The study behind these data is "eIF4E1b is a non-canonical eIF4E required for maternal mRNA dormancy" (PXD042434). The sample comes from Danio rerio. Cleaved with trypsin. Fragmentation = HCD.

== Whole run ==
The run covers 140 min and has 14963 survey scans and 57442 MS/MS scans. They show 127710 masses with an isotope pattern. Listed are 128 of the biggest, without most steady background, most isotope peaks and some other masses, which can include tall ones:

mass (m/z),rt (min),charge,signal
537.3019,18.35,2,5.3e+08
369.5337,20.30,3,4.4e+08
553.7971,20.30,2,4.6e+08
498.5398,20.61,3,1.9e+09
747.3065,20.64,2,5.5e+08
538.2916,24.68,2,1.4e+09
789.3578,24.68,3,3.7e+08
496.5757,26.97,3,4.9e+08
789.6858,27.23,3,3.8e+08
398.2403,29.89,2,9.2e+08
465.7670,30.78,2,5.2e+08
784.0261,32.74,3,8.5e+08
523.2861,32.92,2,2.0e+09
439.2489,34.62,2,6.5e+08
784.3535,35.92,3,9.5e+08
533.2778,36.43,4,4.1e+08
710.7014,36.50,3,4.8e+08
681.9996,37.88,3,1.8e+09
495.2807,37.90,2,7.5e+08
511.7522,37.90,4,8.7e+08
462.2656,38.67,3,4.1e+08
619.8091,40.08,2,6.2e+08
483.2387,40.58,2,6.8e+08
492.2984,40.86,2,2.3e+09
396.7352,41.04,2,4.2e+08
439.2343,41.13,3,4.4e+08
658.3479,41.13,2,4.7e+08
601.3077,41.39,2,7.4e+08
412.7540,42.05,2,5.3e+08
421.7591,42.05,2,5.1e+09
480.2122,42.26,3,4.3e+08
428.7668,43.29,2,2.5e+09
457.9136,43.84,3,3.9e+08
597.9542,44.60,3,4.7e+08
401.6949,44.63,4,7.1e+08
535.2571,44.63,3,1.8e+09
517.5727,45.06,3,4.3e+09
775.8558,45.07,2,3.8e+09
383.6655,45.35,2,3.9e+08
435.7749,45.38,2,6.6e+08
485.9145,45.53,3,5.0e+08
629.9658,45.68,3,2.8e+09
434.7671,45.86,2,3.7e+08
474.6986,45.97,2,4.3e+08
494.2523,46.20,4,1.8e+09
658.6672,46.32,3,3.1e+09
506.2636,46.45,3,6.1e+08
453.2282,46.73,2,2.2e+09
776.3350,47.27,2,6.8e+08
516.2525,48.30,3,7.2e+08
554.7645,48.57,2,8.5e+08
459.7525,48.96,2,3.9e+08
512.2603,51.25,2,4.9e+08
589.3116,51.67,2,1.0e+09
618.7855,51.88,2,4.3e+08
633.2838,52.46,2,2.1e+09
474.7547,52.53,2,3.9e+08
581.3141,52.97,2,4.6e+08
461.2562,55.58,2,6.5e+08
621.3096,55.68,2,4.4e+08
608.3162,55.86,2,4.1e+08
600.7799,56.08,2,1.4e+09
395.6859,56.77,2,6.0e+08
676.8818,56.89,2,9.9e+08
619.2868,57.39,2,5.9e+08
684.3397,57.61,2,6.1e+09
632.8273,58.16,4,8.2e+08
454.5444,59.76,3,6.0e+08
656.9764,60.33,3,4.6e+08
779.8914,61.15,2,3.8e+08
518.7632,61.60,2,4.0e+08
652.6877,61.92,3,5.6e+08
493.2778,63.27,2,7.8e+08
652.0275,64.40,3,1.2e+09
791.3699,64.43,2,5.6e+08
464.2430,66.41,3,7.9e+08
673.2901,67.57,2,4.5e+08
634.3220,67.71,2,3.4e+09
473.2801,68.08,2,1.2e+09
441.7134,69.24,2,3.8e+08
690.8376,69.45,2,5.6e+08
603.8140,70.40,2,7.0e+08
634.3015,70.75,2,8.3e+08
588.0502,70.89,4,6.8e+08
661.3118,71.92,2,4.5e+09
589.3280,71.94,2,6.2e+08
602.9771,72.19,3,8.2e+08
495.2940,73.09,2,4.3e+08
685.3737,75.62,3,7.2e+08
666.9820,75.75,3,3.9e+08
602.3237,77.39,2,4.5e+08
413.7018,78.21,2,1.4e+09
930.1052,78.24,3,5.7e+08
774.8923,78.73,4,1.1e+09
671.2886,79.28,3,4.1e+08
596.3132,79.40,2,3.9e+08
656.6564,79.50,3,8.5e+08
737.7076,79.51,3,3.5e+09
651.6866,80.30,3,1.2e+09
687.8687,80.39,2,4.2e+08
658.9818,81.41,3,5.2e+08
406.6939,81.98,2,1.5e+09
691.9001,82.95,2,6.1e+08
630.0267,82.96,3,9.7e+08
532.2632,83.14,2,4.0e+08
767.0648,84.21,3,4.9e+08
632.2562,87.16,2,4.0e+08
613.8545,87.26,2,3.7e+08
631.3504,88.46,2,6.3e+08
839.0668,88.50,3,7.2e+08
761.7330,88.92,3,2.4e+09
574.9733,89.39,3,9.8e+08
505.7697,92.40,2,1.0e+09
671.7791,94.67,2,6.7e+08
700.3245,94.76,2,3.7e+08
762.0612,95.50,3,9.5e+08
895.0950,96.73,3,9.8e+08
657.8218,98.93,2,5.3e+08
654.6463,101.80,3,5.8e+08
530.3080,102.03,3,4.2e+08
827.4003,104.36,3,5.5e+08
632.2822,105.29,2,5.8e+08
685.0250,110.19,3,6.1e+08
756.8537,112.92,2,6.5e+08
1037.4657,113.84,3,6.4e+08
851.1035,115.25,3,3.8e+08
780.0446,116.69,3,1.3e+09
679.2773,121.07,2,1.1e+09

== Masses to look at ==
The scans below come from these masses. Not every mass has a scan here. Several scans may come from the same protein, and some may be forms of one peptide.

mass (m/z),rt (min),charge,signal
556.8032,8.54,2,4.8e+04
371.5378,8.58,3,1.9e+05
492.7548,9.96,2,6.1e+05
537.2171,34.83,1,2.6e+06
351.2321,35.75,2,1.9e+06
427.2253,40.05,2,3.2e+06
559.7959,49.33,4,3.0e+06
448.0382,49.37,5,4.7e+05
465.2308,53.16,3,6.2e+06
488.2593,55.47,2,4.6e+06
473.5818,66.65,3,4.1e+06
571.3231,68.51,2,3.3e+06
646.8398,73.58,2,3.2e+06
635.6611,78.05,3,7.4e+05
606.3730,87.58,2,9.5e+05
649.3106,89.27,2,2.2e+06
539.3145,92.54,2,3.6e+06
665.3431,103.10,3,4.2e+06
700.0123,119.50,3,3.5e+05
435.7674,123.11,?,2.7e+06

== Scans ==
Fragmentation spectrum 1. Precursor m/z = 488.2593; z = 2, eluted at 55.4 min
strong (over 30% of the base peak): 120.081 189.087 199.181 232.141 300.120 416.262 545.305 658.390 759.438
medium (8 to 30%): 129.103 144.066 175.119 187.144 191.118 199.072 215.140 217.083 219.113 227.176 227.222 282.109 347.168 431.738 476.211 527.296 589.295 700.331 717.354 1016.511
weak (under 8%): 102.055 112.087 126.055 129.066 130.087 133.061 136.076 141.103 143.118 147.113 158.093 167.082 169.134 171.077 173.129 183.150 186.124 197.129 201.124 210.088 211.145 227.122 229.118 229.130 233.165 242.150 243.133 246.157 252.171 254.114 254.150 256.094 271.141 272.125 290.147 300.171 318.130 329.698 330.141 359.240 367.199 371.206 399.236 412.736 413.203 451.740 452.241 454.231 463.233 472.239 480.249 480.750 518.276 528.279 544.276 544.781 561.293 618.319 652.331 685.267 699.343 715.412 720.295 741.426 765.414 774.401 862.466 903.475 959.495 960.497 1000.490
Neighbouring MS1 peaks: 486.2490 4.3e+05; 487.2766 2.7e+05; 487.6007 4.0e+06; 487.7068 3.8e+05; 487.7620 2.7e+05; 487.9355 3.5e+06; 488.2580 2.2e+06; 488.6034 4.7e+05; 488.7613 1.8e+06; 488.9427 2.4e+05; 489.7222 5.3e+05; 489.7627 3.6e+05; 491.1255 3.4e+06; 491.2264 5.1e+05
Proposed peptides:
#1 DTTLEGLAR	almost certain
Protein: Trifunctional enzyme subunit alpha, mitochondrial (hadhaa, A7YT47)
Interpreted peaks: 545.31 y5 | 416.26 y4 | 658.39 y6 | 759.44 y7 | 300.12 b3-H2O | 189.09 a2 | 175.12 y1 | 187.14 int. TL-CO | 199.07 b2-H2O | 217.08 b2 | 215.14 int. TL | 527.30 y5-H2O | 158.09 y1-NH3 | 246.16 y2 | 197.13 int. TL-H2O | 229.13 y2-NH3 | 318.13 b3 | 243.13 int. LE | 399.24 y4-NH3 | 359.24 y3 | 112.09 Imm-R-NH3 | 413.20 b4-H2O | 242.15 int. GLA | 741.43 y7-H2O | 102.06 Imm-E | 528.28 y5-NH3 | 329.70 y6^2

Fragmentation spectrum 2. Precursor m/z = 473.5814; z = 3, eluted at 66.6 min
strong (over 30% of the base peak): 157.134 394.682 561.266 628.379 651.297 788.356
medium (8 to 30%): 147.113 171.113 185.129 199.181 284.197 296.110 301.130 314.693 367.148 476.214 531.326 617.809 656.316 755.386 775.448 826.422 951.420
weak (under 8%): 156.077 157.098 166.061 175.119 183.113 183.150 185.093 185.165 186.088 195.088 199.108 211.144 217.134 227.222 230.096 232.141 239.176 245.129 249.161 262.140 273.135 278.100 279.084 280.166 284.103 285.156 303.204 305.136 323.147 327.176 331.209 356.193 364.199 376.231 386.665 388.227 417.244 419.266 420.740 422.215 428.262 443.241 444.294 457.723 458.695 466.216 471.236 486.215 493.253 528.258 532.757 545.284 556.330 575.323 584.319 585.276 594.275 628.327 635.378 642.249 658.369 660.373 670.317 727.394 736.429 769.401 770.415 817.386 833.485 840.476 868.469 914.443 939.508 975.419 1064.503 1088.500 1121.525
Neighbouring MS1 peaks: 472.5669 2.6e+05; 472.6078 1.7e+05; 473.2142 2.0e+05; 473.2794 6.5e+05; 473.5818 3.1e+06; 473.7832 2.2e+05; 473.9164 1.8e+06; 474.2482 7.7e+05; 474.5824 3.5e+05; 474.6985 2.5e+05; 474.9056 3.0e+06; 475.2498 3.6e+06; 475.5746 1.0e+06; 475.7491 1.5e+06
Proposed peptides:
#1 ALIGLYHGQVAC[+45.9877]K	highly likely
Protein: Trifunctional enzyme subunit alpha, mitochondrial (hadhaa, A7YT47)
Interpreted peaks: 157.13 a2 | 651.30 y6 | 788.36 y7 | 561.27 y10^2 | 394.68 y7^2 | 185.13 b2 | 171.11 int. IG | 296.11 y2 | 147.11 y1 | 476.21 y8^2 | 617.81 y11^2 | 951.42 y8 | 367.15 y3 | 284.20 int. LIG | 301.13 int. YH | 1121.53 y10 | 422.22 int. HGQV | 532.76 y9^2 | 471.24 int. GLYH | 466.22 y4 | 323.15 int. HGQ | 285.16 int. GQV | 273.14 int. YH-CO | 186.09 int. GQ | 278.10 y2-H2O | 594.28 y5 | 195.09 int. HG | 356.19 int. GQVA | 1064.50 y9 | 279.08 y2-NH3

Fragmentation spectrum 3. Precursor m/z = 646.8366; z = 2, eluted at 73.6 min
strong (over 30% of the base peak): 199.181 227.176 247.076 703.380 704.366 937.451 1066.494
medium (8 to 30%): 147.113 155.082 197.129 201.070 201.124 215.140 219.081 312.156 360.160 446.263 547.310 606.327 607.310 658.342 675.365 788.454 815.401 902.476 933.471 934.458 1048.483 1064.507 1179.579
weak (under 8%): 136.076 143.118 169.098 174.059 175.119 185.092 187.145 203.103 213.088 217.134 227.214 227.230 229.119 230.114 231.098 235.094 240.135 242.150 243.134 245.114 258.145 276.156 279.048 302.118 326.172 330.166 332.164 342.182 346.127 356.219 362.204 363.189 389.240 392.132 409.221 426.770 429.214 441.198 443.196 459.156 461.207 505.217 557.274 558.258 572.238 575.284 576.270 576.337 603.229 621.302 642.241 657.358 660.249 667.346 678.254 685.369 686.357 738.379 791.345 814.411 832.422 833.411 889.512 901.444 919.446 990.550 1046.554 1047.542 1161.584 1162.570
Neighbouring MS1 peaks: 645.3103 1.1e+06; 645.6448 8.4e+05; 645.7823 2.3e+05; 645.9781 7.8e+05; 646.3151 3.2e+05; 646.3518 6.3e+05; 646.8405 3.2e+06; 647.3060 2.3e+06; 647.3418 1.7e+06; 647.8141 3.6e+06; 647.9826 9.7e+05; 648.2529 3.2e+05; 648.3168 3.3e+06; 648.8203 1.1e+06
Proposed peptides:
#1 IIEC[+45.9877]IQTGIEK	highly likely
Protein: Trifunctional enzyme subunit alpha, mitochondrial (hadhaa, A7YT47)
Interpreted peaks: 199.18 a2 | 1066.49 y9 | 227.18 b2 | 937.45 y8 | 547.31 y5 | 446.26 y4 | 675.37 y6 | 1179.58 y10 | 1048.48 y9-H2O | 788.45 y7 | 658.34 y6-NH3 | 147.11 y1 | 276.16 y2 | 258.15 y2-H2O | 356.22 b3 | 392.13 int. IEC[+45.9877] | 389.24 y3 | 657.36 y6-H2O | 919.45 y8-H2O | 505.22 b4
Likely interfering peptide: MDLTEPPFSQK (2+, m/z 646.81): 247.08 b2 | 360.16 b3 | 362.20 y3 | 461.21 b4 | 606.33 y5 | 703.38 y6 | 832.42 y7 | 933.47 y8 | 1046.55 y9 | 1161.58 y10

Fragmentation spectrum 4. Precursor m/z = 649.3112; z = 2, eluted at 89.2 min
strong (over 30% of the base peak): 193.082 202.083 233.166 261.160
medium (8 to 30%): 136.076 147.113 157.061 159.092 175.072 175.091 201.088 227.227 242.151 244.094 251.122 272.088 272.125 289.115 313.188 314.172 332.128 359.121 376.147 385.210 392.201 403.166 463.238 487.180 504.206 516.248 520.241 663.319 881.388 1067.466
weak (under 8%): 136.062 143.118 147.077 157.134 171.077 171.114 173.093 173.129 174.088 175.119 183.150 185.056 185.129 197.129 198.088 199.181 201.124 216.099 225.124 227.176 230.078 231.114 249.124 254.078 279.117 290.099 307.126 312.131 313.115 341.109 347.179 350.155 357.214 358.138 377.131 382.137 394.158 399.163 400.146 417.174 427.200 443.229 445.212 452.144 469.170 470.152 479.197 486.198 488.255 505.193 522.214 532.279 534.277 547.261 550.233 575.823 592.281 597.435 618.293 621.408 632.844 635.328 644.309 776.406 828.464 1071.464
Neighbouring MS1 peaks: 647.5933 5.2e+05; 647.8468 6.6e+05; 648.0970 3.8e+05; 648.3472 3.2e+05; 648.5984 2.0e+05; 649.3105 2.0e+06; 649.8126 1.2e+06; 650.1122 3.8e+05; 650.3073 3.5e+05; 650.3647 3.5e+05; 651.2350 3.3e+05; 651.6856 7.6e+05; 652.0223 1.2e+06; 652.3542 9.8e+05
Proposed peptides:
#1 LFMAEALQSNSS	almost certain
Protein: Eukaryotic translation initiation factor 3 subunit H-A (eif3ha, Q6AXJ2)
Interpreted peaks: 233.17 a2 | 261.16 b2 | 193.08 y2 | 663.32 b6 | 175.07 y2-H2O | 272.13 int. AEA | 289.12 y3-H2O | 403.17 int. MAEA | 332.13 int. MAE | 392.20 b3 | 504.21 y5-H2O | 376.15 y4-H2O | 385.21 int. AEAL | 313.19 int. ALQ | 463.24 b4 | 314.17 int. EAL | 592.28 b5 | 350.16 int. FMA | 377.13 y4-NH3 | 776.41 b7 | 522.21 y5 | 290.10 y3-NH3 | 505.19 y5-NH3 | 394.16 y4 | 479.20 int. FMAE | 443.23 int. LQSN | 635.33 a6 | 417.17 int. QSNS | 307.13 y3

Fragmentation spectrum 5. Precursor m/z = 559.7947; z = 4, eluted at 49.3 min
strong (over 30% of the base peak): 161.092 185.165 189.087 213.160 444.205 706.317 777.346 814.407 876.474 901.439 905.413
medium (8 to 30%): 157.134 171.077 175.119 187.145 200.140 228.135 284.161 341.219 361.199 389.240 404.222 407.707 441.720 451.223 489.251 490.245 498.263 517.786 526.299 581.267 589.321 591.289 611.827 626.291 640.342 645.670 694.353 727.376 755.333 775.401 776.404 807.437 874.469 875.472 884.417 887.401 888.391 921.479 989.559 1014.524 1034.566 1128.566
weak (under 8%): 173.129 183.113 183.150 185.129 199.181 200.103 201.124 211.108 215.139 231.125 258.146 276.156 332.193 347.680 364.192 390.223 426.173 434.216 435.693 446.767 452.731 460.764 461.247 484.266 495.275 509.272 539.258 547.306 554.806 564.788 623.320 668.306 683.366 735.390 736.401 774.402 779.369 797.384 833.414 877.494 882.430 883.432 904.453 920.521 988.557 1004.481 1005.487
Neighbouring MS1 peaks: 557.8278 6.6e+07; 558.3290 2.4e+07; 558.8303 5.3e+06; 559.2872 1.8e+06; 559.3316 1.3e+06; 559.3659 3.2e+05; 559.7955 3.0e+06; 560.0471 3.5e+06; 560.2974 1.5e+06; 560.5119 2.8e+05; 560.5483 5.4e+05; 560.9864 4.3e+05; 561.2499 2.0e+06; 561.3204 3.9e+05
Proposed peptides:
#1 STLADKHELLNLSSSNHLEK	almost certain
Protein: Eukaryotic translation initiation factor 3 subunit H-A (eif3ha, Q6AXJ2)
Interpreted peaks: 901.44 y8 | 814.41 y7 | 161.09 a2 | 189.09 b2 | 284.16 b3-H2O | 727.38 y6 | 611.83 b11^2 | 1014.52 y9 | 441.72 b8^2 | 1128.57 y10 | 451.22 y8^2 | 171.08 b2-H2O | 389.24 y3 | 498.26 b9^2 | 526.30 y4 | 640.34 y5 | 884.42 y8-NH3 | 407.71 y7^2 | 645.67 y17^3 | 509.27 y4-NH3 | 276.16 y2 | 258.15 y2-H2O | 883.43 y8-H2O | 554.81 b10^2 | 797.38 y7-NH3 | 564.79 y10^2 | 623.32 y5-NH3 | 426.17 int. SSNH | 882.43 b8 | 683.37 y18^3 | 364.19 y6^2
Likely interfering peptide: LVQADTEWR (2+, m/z 559.29): 175.12 y1 | 213.16 b2 | 341.22 b3 | 361.20 y2 | 490.25 y3 | 591.29 y4 | 706.32 y5 | 905.41 y7 | 1004.48 y8

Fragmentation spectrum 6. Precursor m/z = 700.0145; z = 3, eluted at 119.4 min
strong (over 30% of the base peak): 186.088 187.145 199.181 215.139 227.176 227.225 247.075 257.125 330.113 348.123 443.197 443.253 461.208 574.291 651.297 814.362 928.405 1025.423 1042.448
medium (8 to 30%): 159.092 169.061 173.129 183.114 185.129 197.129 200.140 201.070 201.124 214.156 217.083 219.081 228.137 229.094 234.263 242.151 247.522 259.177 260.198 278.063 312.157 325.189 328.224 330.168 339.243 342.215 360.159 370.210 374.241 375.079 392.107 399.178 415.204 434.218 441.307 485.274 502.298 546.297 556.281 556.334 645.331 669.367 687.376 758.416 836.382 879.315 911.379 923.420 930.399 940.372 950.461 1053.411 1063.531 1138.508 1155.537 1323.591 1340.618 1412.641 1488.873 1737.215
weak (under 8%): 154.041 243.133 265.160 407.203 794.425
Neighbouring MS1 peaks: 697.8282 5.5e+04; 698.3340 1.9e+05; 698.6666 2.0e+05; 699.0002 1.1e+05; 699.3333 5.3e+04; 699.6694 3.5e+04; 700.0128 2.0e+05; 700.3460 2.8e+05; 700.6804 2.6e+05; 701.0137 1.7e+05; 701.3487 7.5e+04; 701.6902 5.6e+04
Proposed peptides:
#1 MDTLLIAGQINNYC[+45.9877]QNIK	highly likely
Protein: Eukaryotic translation initiation factor 3 subunit H-A (eif3ha, Q6AXJ2)
Interpreted peaks: 1042.45 y8 | 651.30 y5 | 348.12 b3 | 574.29 b5 | 257.13 int. AGQ | 814.36 y6 | 928.41 y7 | 247.08 b2 | 186.09 int. GQ | 330.11 b3-H2O | 461.21 b4 | 199.18 int. LL-CO | 215.14 int. TL | 443.20 b4-H2O | 443.25 int. DTLL | 1025.42 y8-NH3 | 187.15 int. TL-CO | 227.18 int. LL | 556.28 b5-H2O | 374.24 y3 | 330.17 int. DTL | 312.16 int. DTL-H2O | 328.22 int. TLL | 370.21 int. IAGQ | 185.13 int. IA | 546.30 a5 | 502.30 y4 | 1155.54 y9 | 219.08 a2 | 1323.59 y11-NH3 | 392.11 int. C[+45.9877]QN | 1138.51 y9-NH3 | 911.38 y7-NH3 | 217.08 int. DT | 242.15 int. QI | 260.20 y2 | 687.38 b6 | 200.14 int. IN-CO | 197.13 int. TL-H2O | 278.06 int. C[+45.9877]Q | 214.16 int. QI-CO | 669.37 b6-H2O | 1340.62 y11 | 228.14 int. IN | 485.27 y4-NH3 | 229.09 int. NN | 758.42 b7 | 441.31 int. TLLI

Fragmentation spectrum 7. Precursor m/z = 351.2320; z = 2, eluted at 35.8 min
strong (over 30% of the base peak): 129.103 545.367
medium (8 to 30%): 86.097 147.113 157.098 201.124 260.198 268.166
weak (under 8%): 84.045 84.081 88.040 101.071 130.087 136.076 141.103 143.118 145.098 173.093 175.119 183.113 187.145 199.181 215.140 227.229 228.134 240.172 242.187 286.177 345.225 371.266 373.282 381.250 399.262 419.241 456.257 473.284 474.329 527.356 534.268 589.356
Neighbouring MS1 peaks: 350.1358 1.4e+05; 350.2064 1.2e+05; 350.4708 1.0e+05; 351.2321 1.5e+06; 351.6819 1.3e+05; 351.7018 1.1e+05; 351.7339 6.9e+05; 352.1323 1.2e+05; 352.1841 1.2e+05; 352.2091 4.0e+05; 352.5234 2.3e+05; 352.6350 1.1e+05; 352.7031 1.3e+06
Proposed peptides:
#1 GVATILK	highly likely
Protein: Trifunctional enzyme subunit alpha, mitochondrial (hadhaa, A7YT47)
Interpreted peaks: 129.10 a2 | 545.37 y5 | 86.10 Imm-L/I | 268.17 int. ATI-H2O | 157.10 b2 | 260.20 y2 | 147.11 y1 | 286.18 int. ATI | 474.33 y4 | 373.28 y3 | 527.36 y5-H2O | 130.09 y1-NH3 | 84.08 Imm-K-NH3 | 173.09 int. AT | 215.14 int. TI | 242.19 y2-H2O | 399.26 int. ATIL | 187.15 int. TI-CO | 145.10 int. AT-CO | 228.13 b3

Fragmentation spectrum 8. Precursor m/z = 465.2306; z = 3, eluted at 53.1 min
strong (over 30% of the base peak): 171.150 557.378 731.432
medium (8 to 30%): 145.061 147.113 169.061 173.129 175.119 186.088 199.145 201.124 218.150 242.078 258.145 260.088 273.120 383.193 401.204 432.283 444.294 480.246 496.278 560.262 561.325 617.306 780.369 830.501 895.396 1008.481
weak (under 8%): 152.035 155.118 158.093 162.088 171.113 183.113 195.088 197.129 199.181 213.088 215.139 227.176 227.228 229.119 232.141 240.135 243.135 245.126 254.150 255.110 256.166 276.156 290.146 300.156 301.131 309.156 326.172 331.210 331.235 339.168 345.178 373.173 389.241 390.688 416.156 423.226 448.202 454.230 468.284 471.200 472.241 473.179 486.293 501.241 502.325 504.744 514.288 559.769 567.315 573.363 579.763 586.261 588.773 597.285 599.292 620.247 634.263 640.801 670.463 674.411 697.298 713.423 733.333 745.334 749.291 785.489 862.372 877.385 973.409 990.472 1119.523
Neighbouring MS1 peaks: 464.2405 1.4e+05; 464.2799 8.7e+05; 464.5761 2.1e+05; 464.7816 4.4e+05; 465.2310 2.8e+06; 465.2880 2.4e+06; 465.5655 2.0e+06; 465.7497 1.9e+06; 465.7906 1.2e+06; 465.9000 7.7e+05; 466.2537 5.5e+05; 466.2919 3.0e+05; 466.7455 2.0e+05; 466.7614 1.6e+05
Proposed peptides:
#1 LSGQLDYHGFEK	almost certain
Protein: Trifunctional enzyme subunit alpha, mitochondrial (hadhaa, A7YT47)
Interpreted peaks: 895.40 y7 | 1008.48 y8 | 480.25 y4 | 147.11 y1 | 173.13 a2 | 780.37 y6 | 617.31 y5 | 201.12 b2 | 273.12 int. SGQ | 560.26 y9-NH3^2 | 258.15 b3 | 276.16 y2 | 504.74 y8^2 | 559.77 b10^2 | 640.80 y11^2 | 471.20 int. HGFE | 423.23 y3 | 473.18 int. DYHG | 448.20 y7^2 | 240.14 b3-H2O | 309.16 y5^2 | 390.69 y6^2 | 597.29 y10^2 | 990.47 y8-H2O | 183.11 b2-H2O | 877.39 y7-H2O | 599.29 y5-H2O | 1119.52 y9-NH3 | 588.77 y10-NH3^2 | 416.16 int. DYH | 255.11 int. SGQ-H2O
Likely interfering peptide: VVGLETIAK (2+, m/z 465.29): 199.15 b2 | 218.15 y2 | 256.17 b3 | 331.24 y3 | 432.28 y4 | 561.33 y5 | 674.41 y6 | 731.43 y7 | 830.50 y8

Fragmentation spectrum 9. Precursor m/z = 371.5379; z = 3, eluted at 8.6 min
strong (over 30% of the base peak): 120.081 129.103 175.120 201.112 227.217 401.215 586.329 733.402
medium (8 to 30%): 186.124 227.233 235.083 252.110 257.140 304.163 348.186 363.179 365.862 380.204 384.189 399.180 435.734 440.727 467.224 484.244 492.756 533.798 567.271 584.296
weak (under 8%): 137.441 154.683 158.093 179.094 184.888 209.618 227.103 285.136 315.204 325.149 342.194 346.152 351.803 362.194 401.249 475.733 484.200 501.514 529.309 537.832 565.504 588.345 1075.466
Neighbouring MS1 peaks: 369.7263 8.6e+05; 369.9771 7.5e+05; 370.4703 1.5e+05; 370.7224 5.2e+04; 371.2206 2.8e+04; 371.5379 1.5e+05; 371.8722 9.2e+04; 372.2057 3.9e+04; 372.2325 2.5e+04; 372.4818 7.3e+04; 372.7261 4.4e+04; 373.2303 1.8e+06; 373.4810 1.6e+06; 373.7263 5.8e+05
Proposed peptides:
#1 KNHFGKPER	almost certain
Protein: Trifunctional enzyme subunit alpha, mitochondrial (hadhaa, A7YT47)
Interpreted peaks: 401.22 y3 | 175.12 y1 | 586.33 y5 | 120.08 Imm-F | 733.40 y6 | 201.11 y3^2 | 252.11 int. NH | 304.16 y2 | 186.12 int. GK | 348.19 b6-NH3^2 | 492.76 y8^2 | 484.24 y8-NH3^2 | 363.18 b3-NH3 | 384.19 y3-NH3 | 365.86 parent-NH3^3 | 435.73 y7^2 | 567.27 b5-NH3 | 257.14 int. HF-CO | 399.18 int. NHF | 584.30 b5 | 380.20 b3 | 362.19 b3-H2O | 529.31 y4 | 285.14 int. HF | 227.10 int. PE | 158.09 y1-NH3

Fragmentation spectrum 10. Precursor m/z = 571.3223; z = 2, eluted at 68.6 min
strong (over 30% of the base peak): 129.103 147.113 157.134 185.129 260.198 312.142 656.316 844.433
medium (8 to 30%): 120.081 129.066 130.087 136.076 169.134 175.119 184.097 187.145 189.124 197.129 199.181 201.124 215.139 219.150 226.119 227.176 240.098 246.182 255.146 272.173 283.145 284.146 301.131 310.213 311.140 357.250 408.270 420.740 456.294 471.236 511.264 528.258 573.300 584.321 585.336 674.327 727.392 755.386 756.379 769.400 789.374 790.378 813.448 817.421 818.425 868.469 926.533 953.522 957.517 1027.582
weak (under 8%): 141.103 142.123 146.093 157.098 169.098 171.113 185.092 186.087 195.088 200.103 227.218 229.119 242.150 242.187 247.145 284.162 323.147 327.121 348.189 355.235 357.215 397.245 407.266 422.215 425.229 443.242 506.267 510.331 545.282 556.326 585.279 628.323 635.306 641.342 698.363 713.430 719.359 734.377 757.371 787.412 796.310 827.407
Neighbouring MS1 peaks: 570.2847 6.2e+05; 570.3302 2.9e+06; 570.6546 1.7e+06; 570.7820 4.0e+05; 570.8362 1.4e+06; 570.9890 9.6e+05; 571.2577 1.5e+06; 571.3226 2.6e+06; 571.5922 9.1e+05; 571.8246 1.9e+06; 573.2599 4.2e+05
Relative to scan 2, the neutral mass is about 277.09 Da lighter. Recurring here: that scan's b2. Moved by the same mass: scan 2's y4 to 189.12 (y2 here), y7 to 511.26 (y5 here), y8 to 674.33 (y6 here), y9 to 787.41 (y7 here), y10 to 844.43 (y8 here).
Proposed peptides:
#1 ALIGLYHGQVA	almost certain
Protein: Trifunctional enzyme subunit alpha, mitochondrial (hadhaa, A7YT47)
Interpreted peaks: 157.13 a2 | 185.13 b2 | 844.43 y8 | 957.52 y9 | 511.26 y5 | 136.08 Imm-Y | 471.24 int. GLYH | 953.52 b9 | 674.33 y6 | 189.12 y2 | 323.15 int. HGQ | 171.11 y2-H2O | 422.22 int. HGQV | 827.41 y8-NH3 | 355.24 b4 | 787.41 y7

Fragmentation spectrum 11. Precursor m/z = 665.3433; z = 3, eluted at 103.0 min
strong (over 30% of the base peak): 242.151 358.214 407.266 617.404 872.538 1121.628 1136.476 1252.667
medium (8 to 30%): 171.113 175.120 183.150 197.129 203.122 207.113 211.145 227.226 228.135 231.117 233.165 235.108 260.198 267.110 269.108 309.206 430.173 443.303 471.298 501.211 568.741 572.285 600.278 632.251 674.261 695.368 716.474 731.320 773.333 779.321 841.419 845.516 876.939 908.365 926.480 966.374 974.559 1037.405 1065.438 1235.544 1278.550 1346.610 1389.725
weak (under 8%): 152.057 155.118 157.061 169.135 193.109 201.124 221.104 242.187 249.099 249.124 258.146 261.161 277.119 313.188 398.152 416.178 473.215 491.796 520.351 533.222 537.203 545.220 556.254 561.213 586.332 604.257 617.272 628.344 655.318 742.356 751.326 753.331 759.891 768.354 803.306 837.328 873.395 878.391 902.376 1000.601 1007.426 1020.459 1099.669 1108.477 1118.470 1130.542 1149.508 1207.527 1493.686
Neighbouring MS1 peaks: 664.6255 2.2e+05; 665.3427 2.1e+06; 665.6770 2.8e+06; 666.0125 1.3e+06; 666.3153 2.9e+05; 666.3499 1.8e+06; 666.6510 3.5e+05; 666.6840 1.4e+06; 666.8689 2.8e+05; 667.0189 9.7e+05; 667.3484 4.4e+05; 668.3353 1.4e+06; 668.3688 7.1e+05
Proposed peptides:
#1 AAVAYEHMFEEVPIFIK	almost certain
Protein: Eukaryotic translation initiation factor 3 subunit H-A (eif3ha, Q6AXJ2)
Interpreted peaks: 617.40 y5 | 407.27 y3 | 1121.63 y9 | 358.21 int. PIF | 242.15 b3 | 1252.67 y10 | 260.20 y2 | 876.94 y14^2 | 695.37 y11^2 | 974.56 y8 | 501.21 int. AYEH | 430.17 int. YEH | 716.47 y6 | 845.52 y7 | 309.21 y5^2 | 841.42 y13^2 | 471.30 int. PIFI | 926.48 y15^2 | 1278.55 b11 | 1389.73 y11 | 561.21 int. YEHM | 520.35 y4 | 313.19 b4 | 873.40 b8 | 398.15 int. EHM | 1149.51 b10 | 742.36 b7 | 759.89 y12^2 | 537.20 int. MFEE | 545.22 int. EHMF | 1020.46 b9 | 416.18 int. HMF | 242.19 y2-H2O

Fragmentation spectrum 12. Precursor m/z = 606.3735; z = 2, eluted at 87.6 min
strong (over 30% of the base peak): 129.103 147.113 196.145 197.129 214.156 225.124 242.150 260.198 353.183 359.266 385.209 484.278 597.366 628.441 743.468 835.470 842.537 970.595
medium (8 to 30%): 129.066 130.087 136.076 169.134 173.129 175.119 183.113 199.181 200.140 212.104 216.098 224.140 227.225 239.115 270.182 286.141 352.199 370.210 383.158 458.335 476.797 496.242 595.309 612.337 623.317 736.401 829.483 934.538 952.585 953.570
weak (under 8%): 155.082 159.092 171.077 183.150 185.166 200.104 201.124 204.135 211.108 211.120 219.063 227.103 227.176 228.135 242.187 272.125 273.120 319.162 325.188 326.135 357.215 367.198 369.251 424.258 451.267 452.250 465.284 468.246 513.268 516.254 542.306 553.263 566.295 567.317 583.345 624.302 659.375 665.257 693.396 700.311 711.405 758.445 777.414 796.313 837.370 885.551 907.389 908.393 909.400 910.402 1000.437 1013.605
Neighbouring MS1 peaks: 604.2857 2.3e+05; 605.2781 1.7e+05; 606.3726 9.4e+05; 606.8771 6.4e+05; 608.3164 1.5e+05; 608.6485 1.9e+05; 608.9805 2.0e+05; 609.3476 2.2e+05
Proposed peptides:
#1 QIQVDGLVVLK	almost certain
Protein: Eukaryotic translation initiation factor 3 subunit H-A (eif3ha, Q6AXJ2)
Interpreted peaks: 214.16 a2 | 743.47 y7 | 353.18 b3-NH3 | 147.11 y1 | 842.54 y8 | 597.37 parent-H2O^2 | 970.60 y9 | 260.20 y2 | 835.47 b8-H2O | 385.21 int. VDGL | 129.10 y1-H2O | 628.44 y6 | 359.27 y3 | 242.15 b2 | 225.12 b2-NH3 | 736.40 b7-H2O | 953.57 y9-NH3 | 130.09 y1-NH3 | 224.14 b2-H2O | 934.54 b9-H2O | 352.20 b3-H2O | 458.34 y4 | 476.80 y9-H2O^2 | 286.14 int. DGL | 270.18 int. GLV | 200.14 int. QV-CO | 952.59 y9-H2O | 370.21 b3 | 623.32 b6-H2O | 228.14 int. QV | 624.30 b6-NH3 | 242.19 y2-H2O | 369.25 int. GLVV | 566.30 b5-H2O | 272.13 int. VDG | 451.27 b4-H2O | 452.25 b4-NH3
Likely interfering peptide: QAAIAVLEELR (2+, m/z 606.85): 175.12 y1 | 200.10 b2 | 659.38 y5 | 758.45 y6 | 829.48 y7 | 1013.61 y9

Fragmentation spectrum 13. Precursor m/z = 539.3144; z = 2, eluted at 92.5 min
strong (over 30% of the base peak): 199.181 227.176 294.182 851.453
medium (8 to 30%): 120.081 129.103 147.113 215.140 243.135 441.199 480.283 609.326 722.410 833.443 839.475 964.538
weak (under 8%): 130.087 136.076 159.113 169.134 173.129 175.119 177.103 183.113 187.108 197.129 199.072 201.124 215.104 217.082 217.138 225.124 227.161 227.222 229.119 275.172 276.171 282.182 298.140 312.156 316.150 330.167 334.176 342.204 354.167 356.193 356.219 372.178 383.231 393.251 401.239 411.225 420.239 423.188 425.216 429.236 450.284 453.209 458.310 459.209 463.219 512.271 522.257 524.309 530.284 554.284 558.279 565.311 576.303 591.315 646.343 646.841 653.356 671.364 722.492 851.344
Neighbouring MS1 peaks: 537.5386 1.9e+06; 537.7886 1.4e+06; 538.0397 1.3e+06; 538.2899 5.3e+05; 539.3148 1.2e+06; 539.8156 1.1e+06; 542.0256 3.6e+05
Proposed peptides: unidentified

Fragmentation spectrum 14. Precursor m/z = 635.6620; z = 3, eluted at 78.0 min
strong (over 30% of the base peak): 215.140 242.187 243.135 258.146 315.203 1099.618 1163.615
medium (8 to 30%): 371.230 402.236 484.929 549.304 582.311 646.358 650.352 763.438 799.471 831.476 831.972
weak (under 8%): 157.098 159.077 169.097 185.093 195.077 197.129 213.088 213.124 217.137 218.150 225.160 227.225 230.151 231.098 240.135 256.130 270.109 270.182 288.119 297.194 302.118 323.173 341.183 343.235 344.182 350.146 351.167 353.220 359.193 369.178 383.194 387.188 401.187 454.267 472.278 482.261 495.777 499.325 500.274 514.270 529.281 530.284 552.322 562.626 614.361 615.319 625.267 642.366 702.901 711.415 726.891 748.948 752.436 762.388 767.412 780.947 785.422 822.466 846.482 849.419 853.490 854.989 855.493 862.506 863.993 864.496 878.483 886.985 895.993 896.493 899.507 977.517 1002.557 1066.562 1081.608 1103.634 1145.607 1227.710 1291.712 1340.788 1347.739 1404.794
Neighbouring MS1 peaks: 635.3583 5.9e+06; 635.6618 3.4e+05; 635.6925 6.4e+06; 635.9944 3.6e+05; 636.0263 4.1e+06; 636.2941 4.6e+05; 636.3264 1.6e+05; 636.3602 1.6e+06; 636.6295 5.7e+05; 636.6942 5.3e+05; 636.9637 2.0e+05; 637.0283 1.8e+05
Proposed peptides: none found
Part of the spectrum fits: IETGVLKPGM(ox)VLTFSPAK (3+, m/z 635.36): 218.15 y2 | 243.14 b2 | 315.20 y3 | 344.18 b3 | 402.24 y4 | 500.27 b5 | 549.30 y5 | 650.35 y6 | 763.44 y7 | 862.51 y8 | 1066.56 y10 | 1163.62 y11 | 1291.71 y12 | 1404.79 y13

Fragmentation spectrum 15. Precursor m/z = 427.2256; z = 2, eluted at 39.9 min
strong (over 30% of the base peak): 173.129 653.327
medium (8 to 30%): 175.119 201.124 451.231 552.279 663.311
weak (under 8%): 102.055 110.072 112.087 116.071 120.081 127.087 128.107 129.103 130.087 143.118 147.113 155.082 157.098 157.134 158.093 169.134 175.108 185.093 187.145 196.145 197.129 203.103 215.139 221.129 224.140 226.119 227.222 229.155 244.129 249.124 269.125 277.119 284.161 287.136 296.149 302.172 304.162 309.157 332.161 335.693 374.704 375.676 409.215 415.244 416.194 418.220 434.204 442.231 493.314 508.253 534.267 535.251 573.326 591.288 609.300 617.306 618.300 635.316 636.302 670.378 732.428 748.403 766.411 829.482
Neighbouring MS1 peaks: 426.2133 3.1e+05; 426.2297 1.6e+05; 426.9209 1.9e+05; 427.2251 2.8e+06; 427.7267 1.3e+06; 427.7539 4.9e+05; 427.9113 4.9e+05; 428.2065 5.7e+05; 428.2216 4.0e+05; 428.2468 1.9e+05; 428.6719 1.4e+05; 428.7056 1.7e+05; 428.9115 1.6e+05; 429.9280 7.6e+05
Proposed peptides:
#1 SLTTFER	almost certain
Protein: Trifunctional enzyme subunit alpha, mitochondrial (hadhaa, A7YT47)
Interpreted peaks: 173.13 a2 | 653.33 y5 | 552.28 y4 | 201.12 b2 | 451.23 y3 | 175.12 y1 | 120.08 Imm-F | 434.20 y3-NH3 | 635.32 y5-H2O | 304.16 y2 | 287.14 y2-NH3 | 418.22 parent-H2O^2 | 185.09 int. TT-H2O | 374.70 y6-H2O^2 | 175.11 int. TT-CO | 203.10 int. TT | 277.12 int. FE | 249.12 int. TF | 221.13 int. TF-CO | 636.30 y5-NH3 | 197.13 int. LT-H2O | 158.09 y1-NH3 | 302.17 b3 | 215.14 int. LT | 534.27 y4-H2O | 112.09 Imm-R-NH3 | 766.41 y6 | 187.15 int. LT-CO | 535.25 y4-NH3 | 748.40 y6-H2O | 284.16 b3-H2O | 102.06 Imm-E

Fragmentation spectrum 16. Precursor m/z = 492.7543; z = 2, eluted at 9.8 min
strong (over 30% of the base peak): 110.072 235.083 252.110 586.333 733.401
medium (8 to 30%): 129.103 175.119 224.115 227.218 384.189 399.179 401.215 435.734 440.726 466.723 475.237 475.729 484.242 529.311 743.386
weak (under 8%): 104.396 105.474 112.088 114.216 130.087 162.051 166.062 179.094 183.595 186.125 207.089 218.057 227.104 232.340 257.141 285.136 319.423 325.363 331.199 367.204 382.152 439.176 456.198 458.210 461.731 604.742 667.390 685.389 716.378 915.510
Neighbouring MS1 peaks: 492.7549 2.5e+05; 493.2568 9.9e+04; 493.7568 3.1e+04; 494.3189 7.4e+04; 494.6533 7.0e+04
Against scan 9, this peptide measures about 128.10 Da lighter. The peaks in common include that scan's y1, y3, y4, y5, y6 and y7^2. Moved by the same mass: that scan's b3 to 252.11 (b2 here), b5 to 456.20 (b4 here).
Proposed peptides:
#1 NHFGKPER	almost certain
Protein: Trifunctional enzyme subunit alpha, mitochondrial (hadhaa, A7YT47)
Interpreted peaks: 733.40 y6 | 252.11 b2 | 586.33 y5 | 235.08 b2-NH3 | 110.07 Imm-H | 175.12 y1 | 484.24 parent-NH3^2 | 435.73 y7^2 | 401.22 y3 | 224.12 a2 | 399.18 b3 | 384.19 y3-NH3 | 529.31 y4 | 716.38 y6-NH3 | 285.14 int. HF | 186.13 int. GK | 382.15 b3-NH3 | 439.18 b4-NH3 | 367.20 y6^2 | 227.10 int. PE | 257.14 int. HF-CO | 456.20 b4 | 112.09 Imm-R-NH3

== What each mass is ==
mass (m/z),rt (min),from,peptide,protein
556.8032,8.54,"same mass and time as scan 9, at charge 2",KNHFGKPER,hadhaa
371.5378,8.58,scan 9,KNHFGKPER,hadhaa
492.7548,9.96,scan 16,NHFGKPER,hadhaa
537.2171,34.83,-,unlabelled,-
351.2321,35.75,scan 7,GVATILK,hadhaa
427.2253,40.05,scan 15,SLTTFER,hadhaa
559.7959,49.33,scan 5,STLADKHELLNLSSSNHLEK,eif3ha
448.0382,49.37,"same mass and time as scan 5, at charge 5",STLADKHELLNLSSSNHLEK,eif3ha
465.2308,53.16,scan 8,LSGQLDYHGFEK,hadhaa
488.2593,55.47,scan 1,DTTLEGLAR,hadhaa
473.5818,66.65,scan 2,ALIGLYHGQVAC[+45.9877]K,hadhaa
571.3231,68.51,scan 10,ALIGLYHGQVA,hadhaa
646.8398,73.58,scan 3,IIEC[+45.9877]IQTGIEK,hadhaa
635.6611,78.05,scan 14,unlabelled,-
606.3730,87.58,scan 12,QIQVDGLVVLK,eif3ha
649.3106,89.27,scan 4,LFMAEALQSNSS,eif3ha
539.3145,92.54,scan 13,unlabelled,-
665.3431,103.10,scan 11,AAVAYEHMFEEVPIFIK,eif3ha
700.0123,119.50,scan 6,MDTLLIAGQINNYC[+45.9877]QNIK,eif3ha
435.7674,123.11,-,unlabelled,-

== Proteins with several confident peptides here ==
- Scans 1, 2, 3, 7, 8, 9, 10, 15 and 16: 9 peptides of Trifunctional enzyme subunit alpha, mitochondrial (hadhaa, A7YT47). These scans cover residues 302-312, 336-357, 382-397, 414-420 and 427-438 of its 761 residues.
- Scans 4, 5, 6, 11 and 12: 5 peptides of Eukaryotic translation initiation factor 3 subunit H-A (eif3ha, Q6AXJ2). These scans cover residues 21-31, 173-189, 205-224, 297-314 and 324-335 of its 335 residues.